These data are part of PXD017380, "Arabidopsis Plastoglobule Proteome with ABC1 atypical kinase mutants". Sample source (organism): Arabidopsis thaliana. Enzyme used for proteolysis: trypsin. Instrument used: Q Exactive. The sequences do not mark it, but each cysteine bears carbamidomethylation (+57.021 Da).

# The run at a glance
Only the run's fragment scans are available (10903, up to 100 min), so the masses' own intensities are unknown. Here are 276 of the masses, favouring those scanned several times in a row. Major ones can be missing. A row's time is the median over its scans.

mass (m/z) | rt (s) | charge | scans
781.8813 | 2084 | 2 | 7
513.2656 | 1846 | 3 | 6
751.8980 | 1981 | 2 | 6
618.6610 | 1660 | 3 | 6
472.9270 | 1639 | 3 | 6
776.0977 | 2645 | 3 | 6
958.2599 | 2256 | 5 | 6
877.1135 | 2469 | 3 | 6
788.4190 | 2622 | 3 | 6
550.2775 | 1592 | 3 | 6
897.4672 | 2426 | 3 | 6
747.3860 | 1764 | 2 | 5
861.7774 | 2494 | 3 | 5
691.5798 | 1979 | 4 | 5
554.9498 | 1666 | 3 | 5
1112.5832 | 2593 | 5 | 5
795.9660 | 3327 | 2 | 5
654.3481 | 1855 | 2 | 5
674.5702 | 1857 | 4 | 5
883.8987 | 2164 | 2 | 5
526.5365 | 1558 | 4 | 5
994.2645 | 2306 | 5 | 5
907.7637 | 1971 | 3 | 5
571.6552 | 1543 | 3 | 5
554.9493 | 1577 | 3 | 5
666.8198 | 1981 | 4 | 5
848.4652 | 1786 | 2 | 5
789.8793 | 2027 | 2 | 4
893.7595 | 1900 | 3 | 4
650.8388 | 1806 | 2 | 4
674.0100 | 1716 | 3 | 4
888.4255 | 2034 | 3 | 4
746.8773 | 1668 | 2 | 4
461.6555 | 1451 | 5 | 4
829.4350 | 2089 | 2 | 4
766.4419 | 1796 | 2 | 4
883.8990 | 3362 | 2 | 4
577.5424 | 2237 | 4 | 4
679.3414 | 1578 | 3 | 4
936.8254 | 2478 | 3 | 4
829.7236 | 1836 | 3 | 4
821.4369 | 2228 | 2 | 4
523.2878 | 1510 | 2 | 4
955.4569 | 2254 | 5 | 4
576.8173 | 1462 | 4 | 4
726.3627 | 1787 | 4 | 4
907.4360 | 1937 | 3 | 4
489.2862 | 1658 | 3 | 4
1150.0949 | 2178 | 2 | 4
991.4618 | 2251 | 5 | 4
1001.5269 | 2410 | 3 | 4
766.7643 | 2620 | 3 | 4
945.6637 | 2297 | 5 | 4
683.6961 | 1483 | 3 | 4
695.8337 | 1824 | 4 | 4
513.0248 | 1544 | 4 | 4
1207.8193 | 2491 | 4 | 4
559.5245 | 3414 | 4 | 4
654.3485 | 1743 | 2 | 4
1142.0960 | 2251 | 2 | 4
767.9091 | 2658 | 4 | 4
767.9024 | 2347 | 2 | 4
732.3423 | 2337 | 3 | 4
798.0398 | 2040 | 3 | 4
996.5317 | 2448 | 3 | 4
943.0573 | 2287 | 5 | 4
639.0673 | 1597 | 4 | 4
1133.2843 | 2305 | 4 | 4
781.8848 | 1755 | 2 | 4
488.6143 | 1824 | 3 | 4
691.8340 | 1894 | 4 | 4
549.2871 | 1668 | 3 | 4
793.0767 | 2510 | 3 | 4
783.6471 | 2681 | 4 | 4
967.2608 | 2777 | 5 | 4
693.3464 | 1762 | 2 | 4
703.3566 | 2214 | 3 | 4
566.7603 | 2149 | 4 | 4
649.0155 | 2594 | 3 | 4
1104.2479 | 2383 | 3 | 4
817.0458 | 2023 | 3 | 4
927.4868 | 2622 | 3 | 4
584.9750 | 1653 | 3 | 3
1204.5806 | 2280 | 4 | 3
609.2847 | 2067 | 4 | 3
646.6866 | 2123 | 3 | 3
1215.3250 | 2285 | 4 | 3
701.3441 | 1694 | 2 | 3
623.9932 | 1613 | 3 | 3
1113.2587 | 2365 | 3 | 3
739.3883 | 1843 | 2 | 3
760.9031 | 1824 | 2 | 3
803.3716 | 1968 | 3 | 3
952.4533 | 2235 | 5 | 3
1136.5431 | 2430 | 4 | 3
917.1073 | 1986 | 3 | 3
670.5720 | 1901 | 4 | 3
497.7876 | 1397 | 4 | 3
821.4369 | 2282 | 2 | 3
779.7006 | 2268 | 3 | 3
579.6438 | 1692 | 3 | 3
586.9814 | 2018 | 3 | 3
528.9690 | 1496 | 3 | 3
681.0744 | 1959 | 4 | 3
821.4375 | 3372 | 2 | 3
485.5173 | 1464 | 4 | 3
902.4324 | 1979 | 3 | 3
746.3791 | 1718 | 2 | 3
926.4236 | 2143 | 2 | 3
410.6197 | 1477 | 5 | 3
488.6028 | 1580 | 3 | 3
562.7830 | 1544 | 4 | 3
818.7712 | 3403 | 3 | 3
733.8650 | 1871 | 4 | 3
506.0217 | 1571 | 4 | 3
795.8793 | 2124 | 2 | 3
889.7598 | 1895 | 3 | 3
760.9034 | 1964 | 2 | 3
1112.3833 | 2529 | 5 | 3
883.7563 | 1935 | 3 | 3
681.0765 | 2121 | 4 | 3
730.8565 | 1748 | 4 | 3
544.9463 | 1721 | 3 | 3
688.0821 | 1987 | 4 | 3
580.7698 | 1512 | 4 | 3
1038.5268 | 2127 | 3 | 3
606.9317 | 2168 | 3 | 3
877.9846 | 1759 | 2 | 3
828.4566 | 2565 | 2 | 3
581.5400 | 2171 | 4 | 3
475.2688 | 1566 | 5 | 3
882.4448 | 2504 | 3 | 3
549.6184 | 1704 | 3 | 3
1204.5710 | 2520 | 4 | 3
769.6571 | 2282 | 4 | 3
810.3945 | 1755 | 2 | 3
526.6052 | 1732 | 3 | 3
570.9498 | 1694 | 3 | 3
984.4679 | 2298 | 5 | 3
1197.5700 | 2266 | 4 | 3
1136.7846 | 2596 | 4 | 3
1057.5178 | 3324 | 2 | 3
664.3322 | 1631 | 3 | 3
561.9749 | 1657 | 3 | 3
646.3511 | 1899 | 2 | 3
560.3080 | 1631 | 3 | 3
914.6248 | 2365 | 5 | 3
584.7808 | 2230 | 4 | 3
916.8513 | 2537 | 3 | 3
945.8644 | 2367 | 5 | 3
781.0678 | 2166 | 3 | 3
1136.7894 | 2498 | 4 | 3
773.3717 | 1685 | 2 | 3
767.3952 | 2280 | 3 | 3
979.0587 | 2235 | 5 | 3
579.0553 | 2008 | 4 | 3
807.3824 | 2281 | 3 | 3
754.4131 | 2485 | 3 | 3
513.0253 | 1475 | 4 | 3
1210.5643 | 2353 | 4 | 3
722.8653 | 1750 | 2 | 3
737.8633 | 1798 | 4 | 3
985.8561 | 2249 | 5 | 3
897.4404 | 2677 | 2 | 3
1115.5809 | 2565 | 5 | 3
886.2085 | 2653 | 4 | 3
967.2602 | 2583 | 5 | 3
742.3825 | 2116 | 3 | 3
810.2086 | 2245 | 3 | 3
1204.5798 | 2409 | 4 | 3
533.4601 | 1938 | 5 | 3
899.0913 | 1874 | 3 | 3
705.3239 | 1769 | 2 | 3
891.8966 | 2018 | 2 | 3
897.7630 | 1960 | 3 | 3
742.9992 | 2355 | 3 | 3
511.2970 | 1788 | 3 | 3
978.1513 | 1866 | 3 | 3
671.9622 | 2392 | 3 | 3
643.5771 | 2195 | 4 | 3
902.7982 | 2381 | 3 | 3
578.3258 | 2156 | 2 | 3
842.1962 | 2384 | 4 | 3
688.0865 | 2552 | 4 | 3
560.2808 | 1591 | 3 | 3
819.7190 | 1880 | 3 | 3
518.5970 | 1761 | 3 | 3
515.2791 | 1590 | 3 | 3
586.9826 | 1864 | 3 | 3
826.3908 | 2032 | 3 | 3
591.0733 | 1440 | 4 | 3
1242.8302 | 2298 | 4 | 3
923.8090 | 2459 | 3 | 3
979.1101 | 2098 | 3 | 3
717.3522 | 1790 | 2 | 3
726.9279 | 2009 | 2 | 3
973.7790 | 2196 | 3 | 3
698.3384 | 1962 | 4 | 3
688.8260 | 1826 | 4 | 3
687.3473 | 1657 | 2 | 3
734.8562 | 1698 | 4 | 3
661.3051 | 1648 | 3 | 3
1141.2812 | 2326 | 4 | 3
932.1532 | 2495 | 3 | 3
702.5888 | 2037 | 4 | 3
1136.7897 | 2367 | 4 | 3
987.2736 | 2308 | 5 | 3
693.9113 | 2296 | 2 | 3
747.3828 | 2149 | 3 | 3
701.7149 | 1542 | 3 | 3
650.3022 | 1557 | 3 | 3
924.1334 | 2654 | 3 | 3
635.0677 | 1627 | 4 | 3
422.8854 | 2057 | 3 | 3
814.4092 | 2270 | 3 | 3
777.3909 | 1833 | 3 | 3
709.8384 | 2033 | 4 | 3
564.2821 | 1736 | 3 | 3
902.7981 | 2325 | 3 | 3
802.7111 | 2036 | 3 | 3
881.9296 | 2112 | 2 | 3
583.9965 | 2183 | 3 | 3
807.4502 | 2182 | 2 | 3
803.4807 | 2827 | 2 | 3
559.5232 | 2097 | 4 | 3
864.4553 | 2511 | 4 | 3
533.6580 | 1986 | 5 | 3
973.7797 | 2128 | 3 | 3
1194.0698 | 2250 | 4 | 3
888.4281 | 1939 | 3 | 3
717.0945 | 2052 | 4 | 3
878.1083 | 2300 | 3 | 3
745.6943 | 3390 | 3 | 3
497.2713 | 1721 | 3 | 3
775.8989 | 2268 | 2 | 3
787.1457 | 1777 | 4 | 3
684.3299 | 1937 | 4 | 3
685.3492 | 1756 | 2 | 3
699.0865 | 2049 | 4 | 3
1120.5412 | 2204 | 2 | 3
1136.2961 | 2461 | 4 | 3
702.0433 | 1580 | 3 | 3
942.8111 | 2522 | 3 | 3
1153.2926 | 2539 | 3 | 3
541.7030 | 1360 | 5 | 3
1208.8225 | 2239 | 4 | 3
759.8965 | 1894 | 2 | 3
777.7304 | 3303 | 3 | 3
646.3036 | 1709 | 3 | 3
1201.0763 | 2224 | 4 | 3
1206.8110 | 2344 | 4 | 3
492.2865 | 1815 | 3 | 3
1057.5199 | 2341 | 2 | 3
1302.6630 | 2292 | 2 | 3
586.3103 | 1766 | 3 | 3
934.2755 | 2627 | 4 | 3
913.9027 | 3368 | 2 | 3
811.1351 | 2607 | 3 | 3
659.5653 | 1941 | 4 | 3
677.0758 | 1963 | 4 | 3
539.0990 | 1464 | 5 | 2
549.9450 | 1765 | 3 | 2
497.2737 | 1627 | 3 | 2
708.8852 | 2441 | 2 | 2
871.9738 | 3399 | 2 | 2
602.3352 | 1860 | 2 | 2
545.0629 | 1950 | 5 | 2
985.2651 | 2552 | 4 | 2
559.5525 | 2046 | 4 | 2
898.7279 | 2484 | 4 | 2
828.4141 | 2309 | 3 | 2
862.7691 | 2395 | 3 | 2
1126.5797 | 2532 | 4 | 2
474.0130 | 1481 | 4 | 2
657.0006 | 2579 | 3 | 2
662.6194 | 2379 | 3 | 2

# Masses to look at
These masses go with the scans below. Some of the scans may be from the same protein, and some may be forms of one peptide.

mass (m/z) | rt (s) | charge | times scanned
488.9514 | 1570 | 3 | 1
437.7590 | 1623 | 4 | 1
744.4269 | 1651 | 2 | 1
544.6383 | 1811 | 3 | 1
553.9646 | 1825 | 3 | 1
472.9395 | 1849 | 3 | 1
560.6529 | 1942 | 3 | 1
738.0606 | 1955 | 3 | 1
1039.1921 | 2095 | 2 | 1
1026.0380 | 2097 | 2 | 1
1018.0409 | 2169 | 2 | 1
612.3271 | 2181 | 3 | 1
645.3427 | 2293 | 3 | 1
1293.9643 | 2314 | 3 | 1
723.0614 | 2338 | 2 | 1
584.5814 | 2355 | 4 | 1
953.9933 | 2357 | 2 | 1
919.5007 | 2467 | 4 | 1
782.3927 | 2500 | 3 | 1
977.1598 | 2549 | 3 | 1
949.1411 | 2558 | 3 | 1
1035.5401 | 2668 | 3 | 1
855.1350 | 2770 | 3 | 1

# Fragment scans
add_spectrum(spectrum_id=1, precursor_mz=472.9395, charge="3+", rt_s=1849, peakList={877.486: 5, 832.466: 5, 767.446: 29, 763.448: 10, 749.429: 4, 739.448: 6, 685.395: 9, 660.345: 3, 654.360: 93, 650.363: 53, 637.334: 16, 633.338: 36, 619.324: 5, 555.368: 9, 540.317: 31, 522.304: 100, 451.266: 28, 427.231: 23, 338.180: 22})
Marked peaks: 338.180 = y2, 451.266 = y3, 522.304 = y4, 650.363 = y5, 763.448 = y6, 877.486 = y7, 427.231 = b5, 540.317 = b6, 654.360 = b7, 767.446 = b8, 633.338 = y5-NH3, 637.334 = b7-NH3, 749.429 = b8-H2O, 739.448 = a8
Peptide: KGPSGINLQAIYR
P(correct): 99%

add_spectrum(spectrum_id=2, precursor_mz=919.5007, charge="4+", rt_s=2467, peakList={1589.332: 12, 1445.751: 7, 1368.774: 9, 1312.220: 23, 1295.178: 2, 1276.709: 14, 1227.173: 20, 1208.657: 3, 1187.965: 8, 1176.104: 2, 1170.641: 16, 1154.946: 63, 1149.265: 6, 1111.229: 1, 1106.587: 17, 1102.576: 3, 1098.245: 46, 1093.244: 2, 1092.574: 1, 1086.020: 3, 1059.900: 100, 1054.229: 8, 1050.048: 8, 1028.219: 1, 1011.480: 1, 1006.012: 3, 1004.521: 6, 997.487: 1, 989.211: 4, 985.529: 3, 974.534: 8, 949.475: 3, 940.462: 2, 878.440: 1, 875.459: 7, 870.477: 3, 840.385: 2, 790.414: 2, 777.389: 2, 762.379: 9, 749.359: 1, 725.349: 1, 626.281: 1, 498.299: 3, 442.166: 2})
Marked peaks: 762.379 = y7, 875.459 = y8, 974.534 = y9, 1170.641 = y11, 870.477 = y16^2+, 985.529 = y18^2+, 1050.048 = y19^2+, 1106.587 = y20^2+, 1227.173 = y22^2+, 1276.709 = y23^2+, 1312.220 = y24^2+, 1368.774 = y25^2+, 989.211 = y27^3+, 1589.332 = y29^2+, 1059.900 = y29^3+, 1098.245 = y30^3+, 1154.946 = y32^3+, 1187.965 = y33^3+, 498.299 = b5, 626.281 = internal PDNDLA
Peptide: IVGLDPDNDLAVLKIETEGRELNPVVLGTSNDLR
P(correct): 99%

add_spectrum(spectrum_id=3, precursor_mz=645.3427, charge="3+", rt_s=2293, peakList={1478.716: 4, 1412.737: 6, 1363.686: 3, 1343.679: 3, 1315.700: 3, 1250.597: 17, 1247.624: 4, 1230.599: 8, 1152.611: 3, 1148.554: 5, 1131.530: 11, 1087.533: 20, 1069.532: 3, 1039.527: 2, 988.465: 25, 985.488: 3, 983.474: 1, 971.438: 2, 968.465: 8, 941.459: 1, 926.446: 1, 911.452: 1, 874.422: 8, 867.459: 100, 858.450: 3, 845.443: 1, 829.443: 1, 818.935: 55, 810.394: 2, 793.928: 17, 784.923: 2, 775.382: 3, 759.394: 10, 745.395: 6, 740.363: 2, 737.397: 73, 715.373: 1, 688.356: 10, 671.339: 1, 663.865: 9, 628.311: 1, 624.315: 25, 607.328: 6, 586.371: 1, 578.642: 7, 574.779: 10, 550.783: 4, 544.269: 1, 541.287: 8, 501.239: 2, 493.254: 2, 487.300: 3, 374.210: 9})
Marked peaks: 985.488 = y8, 493.254 = y8^2+, 1148.554 = y9, 574.779 = y9^2+, 1247.624 = y10, 624.315 = y10^2+, 737.397 = y12^2+, 818.935 = y13^2+, 867.459 = y14^2+, 578.642 = y14^3+, 810.394 = y6-NH3, 911.452 = y7-NH3, 968.465 = y8-NH3, 1131.530 = y9-NH3, 1230.599 = y10-NH3, 1343.679 = y11-NH3, 858.450 = y14-H2O^2+, 374.210 = internal PYL
Peptide: TVPYLIVYGTAYRDRF
P(correct): 90%
Likely co-fragmented peptide: LASLADLYVNDAFGTAHR/3 at m/z 645.33, with 541.287 = y5, 688.356 = y6, 759.394 = y7, 874.422 = y8, 988.465 = y9, 1087.533 = y10, 1250.597 = y11, 1363.686 = y12, 1478.716 = y13

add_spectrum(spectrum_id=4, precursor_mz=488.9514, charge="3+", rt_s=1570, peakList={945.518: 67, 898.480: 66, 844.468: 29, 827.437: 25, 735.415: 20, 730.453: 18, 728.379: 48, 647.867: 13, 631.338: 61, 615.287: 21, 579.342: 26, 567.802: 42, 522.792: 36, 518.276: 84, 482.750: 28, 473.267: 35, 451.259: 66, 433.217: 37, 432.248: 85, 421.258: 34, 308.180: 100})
Marked peaks: 844.468 = y7, 945.518 = y8, 473.267 = y8^2+, 522.792 = y9^2+, 579.342 = y10^2+, 647.867 = y11^2+, 432.248 = y11^3+, 421.258 = b4, 735.415 = b7, 898.480 = b8, 518.276 = b9^2+, 567.802 = b10^2+, 827.437 = y7-NH3
Peptide: LGHIVTNYHVIAK
P(correct): 99%

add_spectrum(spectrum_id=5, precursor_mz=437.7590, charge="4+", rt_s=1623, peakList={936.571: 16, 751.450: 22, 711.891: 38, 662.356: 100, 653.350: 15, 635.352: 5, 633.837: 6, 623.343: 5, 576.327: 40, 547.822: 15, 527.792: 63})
Marked peaks: 751.450 = y6, 936.571 = y8, 547.822 = y10^2+, 576.327 = y11^2+, 633.837 = y12^2+, 662.356 = y13^2+, 711.891 = y14^2+, 653.350 = y13-H2O^2+
Peptide: LVIVGDGGTGKTTFVKR
P(correct): 90%

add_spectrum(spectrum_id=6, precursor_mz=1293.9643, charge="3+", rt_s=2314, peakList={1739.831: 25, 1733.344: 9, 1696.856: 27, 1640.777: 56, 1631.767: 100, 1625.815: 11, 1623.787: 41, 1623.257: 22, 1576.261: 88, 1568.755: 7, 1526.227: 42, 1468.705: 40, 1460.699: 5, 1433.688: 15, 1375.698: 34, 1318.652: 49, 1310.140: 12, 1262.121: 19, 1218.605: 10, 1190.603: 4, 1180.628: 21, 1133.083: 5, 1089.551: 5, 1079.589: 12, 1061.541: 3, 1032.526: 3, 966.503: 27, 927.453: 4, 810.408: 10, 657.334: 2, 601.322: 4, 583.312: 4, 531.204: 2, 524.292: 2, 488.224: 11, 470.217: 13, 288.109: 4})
Marked peaks: 524.292 = y4, 810.408 = y7, 966.503 = y9, 1079.589 = y10, 1180.628 = y11, 1739.831 = y16, 1318.652 = y26^2+, 1576.261 = y31^2+, 601.322 = b6, 1310.140 = y26-NH3^2+, 1631.767 = y32-NH3^2+, 470.217 = b5-H2O, 583.312 = b6-H2O, 927.453 = b9-H2O
Peptide: SISEAIQTDADINSGNSGGPLLDSYGHTIGVNTATFTR
P(correct): 60%
Other candidates: other - 40%

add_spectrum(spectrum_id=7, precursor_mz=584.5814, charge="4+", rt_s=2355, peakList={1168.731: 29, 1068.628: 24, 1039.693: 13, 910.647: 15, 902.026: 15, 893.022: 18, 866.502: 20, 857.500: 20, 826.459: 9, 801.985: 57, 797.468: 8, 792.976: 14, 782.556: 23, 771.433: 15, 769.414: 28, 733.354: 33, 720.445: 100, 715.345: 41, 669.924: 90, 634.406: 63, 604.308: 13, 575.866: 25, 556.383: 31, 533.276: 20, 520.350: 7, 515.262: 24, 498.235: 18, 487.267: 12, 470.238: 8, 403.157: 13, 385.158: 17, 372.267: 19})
Marked peaks: 372.267 = y3, 556.383 = y5, 782.556 = y7, 910.647 = y8, 1039.693 = y9, 520.350 = y9^2+, 1168.731 = y10, 634.406 = y11^2+, 669.924 = y12^2+, 720.445 = y13^2+, 801.985 = y14^2+, 866.502 = y15^2+, 902.026 = y16^2+, 533.276 = b5, 604.308 = b6, 733.354 = b7, 575.866 = y10-H2O^2+, 792.976 = y14-H2O^2+, 857.500 = y15-H2O^2+, 893.022 = y16-H2O^2+, 403.157 = b4-NH3, 515.262 = b5-H2O, 715.345 = b7-H2O
Peptide: QFGSLAEYTAVEEKLLALKPK
P(correct): 99%

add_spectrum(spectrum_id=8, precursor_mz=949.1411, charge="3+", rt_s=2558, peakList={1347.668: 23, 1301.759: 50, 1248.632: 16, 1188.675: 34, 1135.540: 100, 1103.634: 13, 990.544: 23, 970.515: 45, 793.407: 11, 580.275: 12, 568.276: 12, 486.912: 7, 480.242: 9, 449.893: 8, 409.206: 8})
Marked peaks: 1135.540 = y9, 568.276 = y9^2+, 1248.632 = y10, 970.515 = y17^2+
Peptide: AASFDAEVNPPDVAIVLPMDGFHLYR picked at isotope +1
P(correct): 40%
Other candidates: AASFDAEVN(deam)PPDVAIVLPMDGFHLYR - 20%; other - 40%
Either deamidation, or the instrument picked a heavier isotope.

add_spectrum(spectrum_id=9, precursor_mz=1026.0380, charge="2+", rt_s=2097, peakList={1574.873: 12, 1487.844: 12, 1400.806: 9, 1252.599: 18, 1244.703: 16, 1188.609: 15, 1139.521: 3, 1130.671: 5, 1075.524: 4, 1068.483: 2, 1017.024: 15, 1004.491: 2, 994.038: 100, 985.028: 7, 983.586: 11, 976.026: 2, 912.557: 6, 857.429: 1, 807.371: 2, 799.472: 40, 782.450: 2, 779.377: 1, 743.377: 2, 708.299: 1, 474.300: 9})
Marked peaks: 474.300 = y4, 799.472 = y7, 912.557 = y8, 983.586 = y9, 1130.671 = y10, 1244.703 = y11, 1400.806 = y13, 1487.844 = y14, 1574.873 = y15, 708.299 = b8, 807.371 = b9, 1068.483 = b11, 1139.521 = b12, 1252.599 = b13, 782.450 = y7-NH3, 743.377 = b9-CH4SO, 1004.491 = b11-CH4SO, 1075.524 = b12-CH4SO, 1188.609 = b13-CH4SO, 779.377 = a9, 994.038 = parent-CH4SO^2+, 1017.024 = parent-H2O^2+
Peptide: KGSGM(ox)SSGVNFAIPIDTVVR
P(correct): 99%

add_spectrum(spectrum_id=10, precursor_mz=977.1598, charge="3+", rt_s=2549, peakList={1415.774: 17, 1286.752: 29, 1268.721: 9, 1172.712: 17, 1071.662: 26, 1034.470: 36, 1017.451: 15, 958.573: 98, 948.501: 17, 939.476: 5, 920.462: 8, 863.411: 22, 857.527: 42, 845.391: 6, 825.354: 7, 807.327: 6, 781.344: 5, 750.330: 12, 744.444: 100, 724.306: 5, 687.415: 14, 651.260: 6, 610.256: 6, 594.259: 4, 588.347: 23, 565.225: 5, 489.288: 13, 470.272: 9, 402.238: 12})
Marked peaks: 489.288 = y5, 588.347 = y6, 687.415 = y7, 744.444 = y8, 857.527 = y9, 958.573 = y10, 1071.662 = y11, 1172.712 = y12, 1286.752 = y13, 1415.774 = y14, 948.501 = y18^2+, 750.330 = b7, 863.411 = b8, 1034.470 = b10, 1268.721 = y13-H2O, 939.476 = y18-H2O^2+, 845.391 = b8-H2O, 1017.451 = b10-NH3, 610.256 = internal PYGYE
Peptide: VGQSCFAIGNPYGYENTLTIGVVSGLGR
P(correct): 90%

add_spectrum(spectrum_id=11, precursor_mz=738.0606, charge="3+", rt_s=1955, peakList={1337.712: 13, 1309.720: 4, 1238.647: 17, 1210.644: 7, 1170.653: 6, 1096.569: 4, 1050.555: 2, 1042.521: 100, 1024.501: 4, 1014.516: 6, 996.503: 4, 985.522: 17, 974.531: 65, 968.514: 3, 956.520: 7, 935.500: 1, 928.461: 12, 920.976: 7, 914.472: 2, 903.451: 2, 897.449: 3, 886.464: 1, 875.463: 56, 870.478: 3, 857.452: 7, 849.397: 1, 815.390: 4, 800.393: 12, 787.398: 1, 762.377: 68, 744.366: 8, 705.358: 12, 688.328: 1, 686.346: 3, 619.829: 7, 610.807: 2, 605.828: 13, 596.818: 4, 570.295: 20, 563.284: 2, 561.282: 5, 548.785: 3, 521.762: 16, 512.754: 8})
Compared with scan 2, the neutral mass is about 1462.81 Da lighter. The peaks in common include scan 2's y7, y8, y9, y11, y16^2+ and y18^2+.
Marked peaks: 705.358 = y6, 762.377 = y7, 875.463 = y8, 974.531 = y9, 1170.653 = y11, 870.478 = y16^2+, 985.522 = y18^2+, 686.346 = b6, 815.390 = b7, 1042.521 = b9, 521.762 = b9^2+, 570.295 = b10^2+, 1238.647 = b11, 619.829 = b11^2+, 1337.712 = b12, 688.328 = y6-NH3, 744.366 = y7-H2O, 857.452 = y8-H2O, 956.520 = y9-H2O, 1024.501 = b9-H2O, 512.754 = b9-H2O^2+, 561.282 = b10-H2O^2+, 787.398 = a7, 1210.644 = a11, 1309.720 = a12
Peptide: IETEGRELNPVVLGTSNDLR
P(correct): 99%

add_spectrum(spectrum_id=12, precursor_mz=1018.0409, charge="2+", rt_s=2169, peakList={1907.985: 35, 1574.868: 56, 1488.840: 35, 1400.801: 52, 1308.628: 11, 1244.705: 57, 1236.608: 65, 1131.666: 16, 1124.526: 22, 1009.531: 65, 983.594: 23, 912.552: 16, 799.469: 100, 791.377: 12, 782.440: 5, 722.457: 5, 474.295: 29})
Relative to scan 9, the neutral mass is about 15.99 Da lighter. Recurring here: scan 9's y7, y8, y9, y11, y13 and y15. Moved by the same mass: that scan's b9 to 791.377, b13 to 1236.608.
Marked peaks: 799.469 = y7, 912.552 = y8, 983.594 = y9, 1244.705 = y11, 1400.801 = y13, 1574.868 = y15, 791.377 = b9, 1236.608 = b13, 782.440 = y7-NH3, 1009.531 = parent-NH3^2+
Peptide: KGSGMSSGVNFAIPIDTVVR
P(correct): 90%

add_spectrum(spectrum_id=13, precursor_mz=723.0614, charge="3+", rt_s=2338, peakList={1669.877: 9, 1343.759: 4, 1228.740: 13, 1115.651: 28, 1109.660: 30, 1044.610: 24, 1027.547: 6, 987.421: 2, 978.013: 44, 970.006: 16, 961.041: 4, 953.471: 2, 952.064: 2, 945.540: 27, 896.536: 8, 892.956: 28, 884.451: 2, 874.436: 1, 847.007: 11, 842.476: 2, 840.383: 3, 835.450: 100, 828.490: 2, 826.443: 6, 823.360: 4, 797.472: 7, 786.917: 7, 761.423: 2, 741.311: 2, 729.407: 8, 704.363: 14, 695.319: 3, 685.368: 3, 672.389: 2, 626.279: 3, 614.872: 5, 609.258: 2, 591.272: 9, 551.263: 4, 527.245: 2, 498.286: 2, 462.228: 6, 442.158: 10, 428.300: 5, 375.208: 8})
Marked peaks: 462.228 = y4, 591.272 = y5, 704.363 = y6, 945.540 = y8, 1044.610 = y9, 1115.651 = y10, 1228.740 = y11, 614.872 = y11^2+, 1343.759 = y12, 672.389 = y12^2+, 729.407 = y13^2+, 786.917 = y14^2+, 1669.877 = y15, 835.450 = y15^2+, 892.956 = y16^2+, 978.013 = y18^2+, 1027.547 = y19^2+, 685.368 = y19^3+, 498.286 = b5, 826.443 = y15-H2O^2+, 884.451 = y16-NH3^2+, 442.158 = internal DPDN, 626.279 = internal PDNDLA
Peptide: IVGLDPDNDLAVLKIETEGR
P(correct): 99%

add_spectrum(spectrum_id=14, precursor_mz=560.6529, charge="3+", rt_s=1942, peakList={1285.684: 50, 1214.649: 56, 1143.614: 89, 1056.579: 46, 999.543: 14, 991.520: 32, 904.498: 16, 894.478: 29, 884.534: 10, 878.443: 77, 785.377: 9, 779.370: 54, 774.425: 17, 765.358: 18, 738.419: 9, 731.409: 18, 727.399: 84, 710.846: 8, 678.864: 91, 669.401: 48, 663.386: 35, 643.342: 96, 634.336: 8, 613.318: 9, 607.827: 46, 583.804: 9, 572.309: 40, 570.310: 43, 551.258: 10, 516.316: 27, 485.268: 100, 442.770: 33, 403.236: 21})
Marked peaks: 669.401 = y5, 884.534 = y7, 442.770 = y7^2+, 999.543 = y8, 1056.579 = y9, 1143.614 = y10, 572.309 = y10^2+, 1214.649 = y11, 607.827 = y11^2+, 1285.684 = y12, 643.342 = y12^2+, 678.864 = y13^2+, 727.399 = y14^2+, 485.268 = y14^3+, 634.336 = y12-H2O^2+, 663.386 = b8-H2O
Peptide: LIPAAASGDSKVFYLK
P(correct): 99%

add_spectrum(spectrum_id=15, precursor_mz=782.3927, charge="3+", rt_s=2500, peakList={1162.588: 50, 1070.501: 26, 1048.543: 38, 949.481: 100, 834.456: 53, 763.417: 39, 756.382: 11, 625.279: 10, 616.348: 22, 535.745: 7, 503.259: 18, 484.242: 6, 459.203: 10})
Marked peaks: 503.259 = y4, 616.348 = y5, 763.417 = y6, 834.456 = y7, 949.481 = y8, 1048.543 = y9, 1162.588 = y10, 459.203 = b5, 756.382 = b8, 1070.501 = b11, 625.279 = b7-H2O, 484.242 = internal PSIAD
Peptide: LAGGCPSIADQLNVDAFLEQAR
P(correct): 90%

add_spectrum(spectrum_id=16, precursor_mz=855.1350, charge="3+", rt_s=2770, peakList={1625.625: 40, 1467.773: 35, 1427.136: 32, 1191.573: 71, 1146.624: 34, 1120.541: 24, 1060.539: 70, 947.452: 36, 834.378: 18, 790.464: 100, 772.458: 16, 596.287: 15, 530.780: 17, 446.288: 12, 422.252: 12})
Marked peaks: 446.288 = y4, 790.464 = y8, 1146.624 = y11, 947.452 = b9, 1060.539 = b10, 1191.573 = b11, 772.458 = y8-H2O
Peptide: ALLGSM(ox)TEQIMLLENIGTSVLVSK
P(correct): 85%
Other candidates: other - 15%

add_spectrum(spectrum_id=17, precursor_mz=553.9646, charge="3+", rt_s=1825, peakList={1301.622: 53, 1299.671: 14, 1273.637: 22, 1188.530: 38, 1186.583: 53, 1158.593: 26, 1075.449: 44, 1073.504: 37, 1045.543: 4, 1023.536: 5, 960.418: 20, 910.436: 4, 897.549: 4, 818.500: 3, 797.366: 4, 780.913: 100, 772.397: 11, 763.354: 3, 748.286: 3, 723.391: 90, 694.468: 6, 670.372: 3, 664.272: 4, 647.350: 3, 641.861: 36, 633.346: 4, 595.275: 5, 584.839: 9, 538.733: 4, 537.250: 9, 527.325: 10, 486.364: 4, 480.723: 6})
Marked peaks: 486.364 = y4, 897.549 = y8, 527.325 = y9^2+, 584.839 = y10^2+, 641.861 = y11^2+, 723.391 = y12^2+, 780.913 = y13^2+, 633.346 = y11-NH3^2+, 772.397 = y13-NH3^2+
Peptide: VDYNDRPNAELIIK
P(correct): 99%

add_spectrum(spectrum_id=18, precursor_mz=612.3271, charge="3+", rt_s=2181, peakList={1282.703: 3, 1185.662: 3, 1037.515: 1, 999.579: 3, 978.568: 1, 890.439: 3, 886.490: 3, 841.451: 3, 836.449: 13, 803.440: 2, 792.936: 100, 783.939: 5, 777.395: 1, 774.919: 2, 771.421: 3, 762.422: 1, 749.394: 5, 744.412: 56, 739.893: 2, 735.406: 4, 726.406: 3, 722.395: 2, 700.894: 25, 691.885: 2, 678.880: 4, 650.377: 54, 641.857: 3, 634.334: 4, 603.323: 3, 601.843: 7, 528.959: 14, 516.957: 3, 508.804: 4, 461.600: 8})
Marked peaks: 634.334 = y5, 508.804 = y8^2+, 601.843 = y9^2+, 650.377 = y10^2+, 700.894 = y11^2+, 744.412 = y12^2+, 792.936 = y13^2+, 528.959 = y13^3+, 836.449 = y14^2+, 886.490 = y7-NH3, 999.579 = y8-NH3, 1185.662 = y9-NH3, 1282.703 = y10-NH3, 641.857 = y10-NH3^2+, 691.885 = y11-H2O^2+, 735.406 = y12-H2O^2+, 783.939 = y13-H2O^2+
Peptide: YSPSTPWIIRPFQSR
P(correct): 99%

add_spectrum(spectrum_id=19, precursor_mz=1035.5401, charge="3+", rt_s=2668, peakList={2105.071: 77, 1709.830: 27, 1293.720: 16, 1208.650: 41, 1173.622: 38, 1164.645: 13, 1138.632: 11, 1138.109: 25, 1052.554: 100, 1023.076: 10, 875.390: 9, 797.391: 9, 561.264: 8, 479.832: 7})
Marked peaks: 1164.645 = y11, 1709.830 = y16, 1052.554 = y20^2+, 1208.650 = y24^2+, 561.264 = b5
Peptide: NIDFAQAAGLPLAIETADEGLVRTEFSAGK
P(correct): 60%
Other candidates: other - 40%

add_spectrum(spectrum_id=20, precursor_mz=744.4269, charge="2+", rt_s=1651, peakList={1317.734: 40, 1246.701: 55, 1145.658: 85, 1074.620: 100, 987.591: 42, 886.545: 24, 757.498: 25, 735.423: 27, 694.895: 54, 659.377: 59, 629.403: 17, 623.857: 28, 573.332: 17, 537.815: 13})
Marked peaks: 629.403 = y5, 757.498 = y6, 886.545 = y7, 987.591 = y8, 1074.620 = y9, 537.815 = y9^2+, 1145.658 = y10, 573.332 = y10^2+, 1246.701 = y11, 623.857 = y11^2+, 1317.734 = y12, 659.377 = y12^2+, 694.895 = y13^2+, 735.423 = parent-H2O^2+
Peptide: VAATASTEKLELVR
P(correct): 99%

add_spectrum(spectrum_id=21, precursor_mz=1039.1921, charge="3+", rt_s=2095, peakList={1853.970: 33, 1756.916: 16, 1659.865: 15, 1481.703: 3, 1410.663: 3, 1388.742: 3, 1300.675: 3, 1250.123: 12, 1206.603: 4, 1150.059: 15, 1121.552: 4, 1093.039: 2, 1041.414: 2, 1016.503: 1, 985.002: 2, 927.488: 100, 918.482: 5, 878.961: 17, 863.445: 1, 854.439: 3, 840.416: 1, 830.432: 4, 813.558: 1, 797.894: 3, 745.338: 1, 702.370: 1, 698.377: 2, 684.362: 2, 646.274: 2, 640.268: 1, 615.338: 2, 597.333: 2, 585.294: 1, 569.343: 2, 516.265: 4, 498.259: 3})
Marked peaks: 1853.970 = y16, 985.002 = y17^2+, 927.488 = b9, 918.482 = y16-H2O^2+
Peptide: SPTEDIKVGGYDVPRGTMVM(ox)VNAWAIHR
P(correct): 35%
Other candidates: SPTEDIKVGGYDVPRGTM(ox)VMVNAWAIHR - 25%; other - 40%
The peaks do not settle the modification site.

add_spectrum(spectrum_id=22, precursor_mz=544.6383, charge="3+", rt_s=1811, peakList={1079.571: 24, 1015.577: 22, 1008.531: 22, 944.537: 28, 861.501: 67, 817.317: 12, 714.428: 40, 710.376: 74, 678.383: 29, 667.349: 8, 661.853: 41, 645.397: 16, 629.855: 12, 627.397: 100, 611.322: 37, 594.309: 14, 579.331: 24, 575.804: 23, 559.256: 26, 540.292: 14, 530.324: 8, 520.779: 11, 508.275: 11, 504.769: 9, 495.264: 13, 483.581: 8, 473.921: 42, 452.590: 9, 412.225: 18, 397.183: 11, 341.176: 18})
Marked peaks: 627.397 = y5, 714.428 = y6, 861.501 = y7, 1008.531 = y8, 504.769 = y8^2+, 1079.571 = y9, 540.292 = y9^2+, 575.804 = y10^2+, 611.322 = y11^2+, 661.853 = y12^2+, 710.376 = y13^2+, 473.921 = y13^3+, 944.537 = y8-CH4SO, 1015.577 = y9-CH4SO, 579.331 = y11-CH4SO^2+, 629.855 = y12-CH4SO^2+, 559.256 = internal PTAAAM(ox)
Peptide: LVPTAAAM(ox)FSPNLKR
P(correct): 99%

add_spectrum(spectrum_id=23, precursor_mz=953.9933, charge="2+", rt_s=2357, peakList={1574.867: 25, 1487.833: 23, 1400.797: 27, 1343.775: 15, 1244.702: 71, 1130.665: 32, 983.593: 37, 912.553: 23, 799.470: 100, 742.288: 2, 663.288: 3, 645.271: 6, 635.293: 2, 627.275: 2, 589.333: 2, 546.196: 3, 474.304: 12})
Compared with scan 12, this peptide measures about 128.10 Da lighter. The peaks in common include scan 12's y7, y8, y9, y11, y13 and y15. Moved by the same mass: scan 12's b9 to 663.288 (b8 here).
Marked peaks: 474.304 = y4, 589.333 = y5, 799.470 = y7, 912.553 = y8, 983.593 = y9, 1130.665 = y10, 1244.702 = y11, 1343.775 = y12, 1400.797 = y13, 1487.833 = y14, 1574.867 = y15, 663.288 = b8, 546.196 = b7-H2O, 645.271 = b8-H2O
Peptide: GSGMSSGVNFAIPIDTVVR
P(correct): 99%

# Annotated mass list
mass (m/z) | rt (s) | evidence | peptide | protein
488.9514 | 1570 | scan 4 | LGHIVTNYHVIAK | DEGP5
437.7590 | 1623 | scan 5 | LVIVGDGGTGKTTFVKR | hypothetical protein (A0A7G2FBV7) (or a close relative)
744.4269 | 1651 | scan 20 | VAATASTEKLELVR | AOR
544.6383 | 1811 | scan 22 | LVPTAAAM(ox)FSPNLKR | hypothetical protein (A0A654EBB4)
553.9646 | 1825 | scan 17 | VDYNDRPNAELIIK | hypothetical protein (A0A654EBB4)
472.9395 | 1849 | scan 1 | KGPSGINLQAIYR | At2g41040
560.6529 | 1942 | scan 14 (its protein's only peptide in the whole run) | LIPAAASGDSKVFYLK | GRF2 (rests on one peptide)
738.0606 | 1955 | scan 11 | IETEGRELNPVVLGTSNDLR | DEGP5
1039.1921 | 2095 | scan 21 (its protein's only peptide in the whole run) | SPTEDIKVGGYDVPRGTMVM(ox)VNAWAIHR (only a guess) | CYP81F3, if the peptide is right (rests on one peptide)
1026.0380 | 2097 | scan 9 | KGSGM(ox)SSGVNFAIPIDTVVR | DEGP5
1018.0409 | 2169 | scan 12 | KGSGMSSGVNFAIPIDTVVR | DEGP5
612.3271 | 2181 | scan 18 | YSPSTPWIIRPFQSR | At2g41040
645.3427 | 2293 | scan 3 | TVPYLIVYGTAYRDRF | DEGP5
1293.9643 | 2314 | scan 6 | SISEAIQTDADINSGNSGGPLLDSYGHTIGVNTATFTR (uncertain) | DEGP5, if the peptide is right
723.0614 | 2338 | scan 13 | IVGLDPDNDLAVLKIETEGR | DEGP5
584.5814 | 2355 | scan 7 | QFGSLAEYTAVEEKLLALKPK | AOR
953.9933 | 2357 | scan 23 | GSGMSSGVNFAIPIDTVVR | DEGP5
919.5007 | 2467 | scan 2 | IVGLDPDNDLAVLKIETEGRELNPVVLGTSNDLR | DEGP5
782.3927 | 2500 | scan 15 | LAGGCPSIADQLNVDAFLEQAR | PGM48
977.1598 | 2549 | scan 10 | VGQSCFAIGNPYGYENTLTIGVVSGLGR | DEGP5
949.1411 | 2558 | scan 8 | AASFDAEVNPPDVAIVLPMDGFHLYR picked at isotope +1 (only a guess) | hypothetical protein (A0A654EBB4), if the peptide is right
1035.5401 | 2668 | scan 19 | NIDFAQAAGLPLAIETADEGLVRTEFSAGK (uncertain) | AOR, if the peptide is right
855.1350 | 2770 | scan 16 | ALLGSM(ox)TEQIMLLENIGTSVLVSK | PGM48

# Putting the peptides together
- Scans 1 and 18: 2 peptides of Uncharacterized methyltransferase At2g41040, chloroplastic (At2g41040, Q0WPT7). These scans cover residues 91-103 and 297-311 of its 352 residues.
- Scans 2, 3, 4, 9, 10, 11, 12, 13 and 23: 8 peptides of Protease Do-like 5, chloroplastic (DEGP5, Q9SEL7). These scans cover residues 139-151, 180-241 and 288-323 of its 323 residues. Scan 6 may belong here too.
- Scans 7 and 20: 2 peptides of NADPH-dependent alkenal/one oxidoreductase, chloroplastic (AOR, Q9ZUC1). These scans cover residues 178-198 and 256-269 of its 386 residues. Scan 19 may belong here too.
- Scans 15 and 16: 2 peptides of Plastoglobule-localized metallopeptidase 48, chloroplastic (PGM48, Q9LSC4). These scans cover residues 101-124 and 264-285 of its 344 residues.
- Scans 17 and 22: 2 peptides of hypothetical protein (At1g03030, A0A654EBB4). These scans cover residues 82-96 and 274-287 of its 301 residues. Scan 8 may belong here too.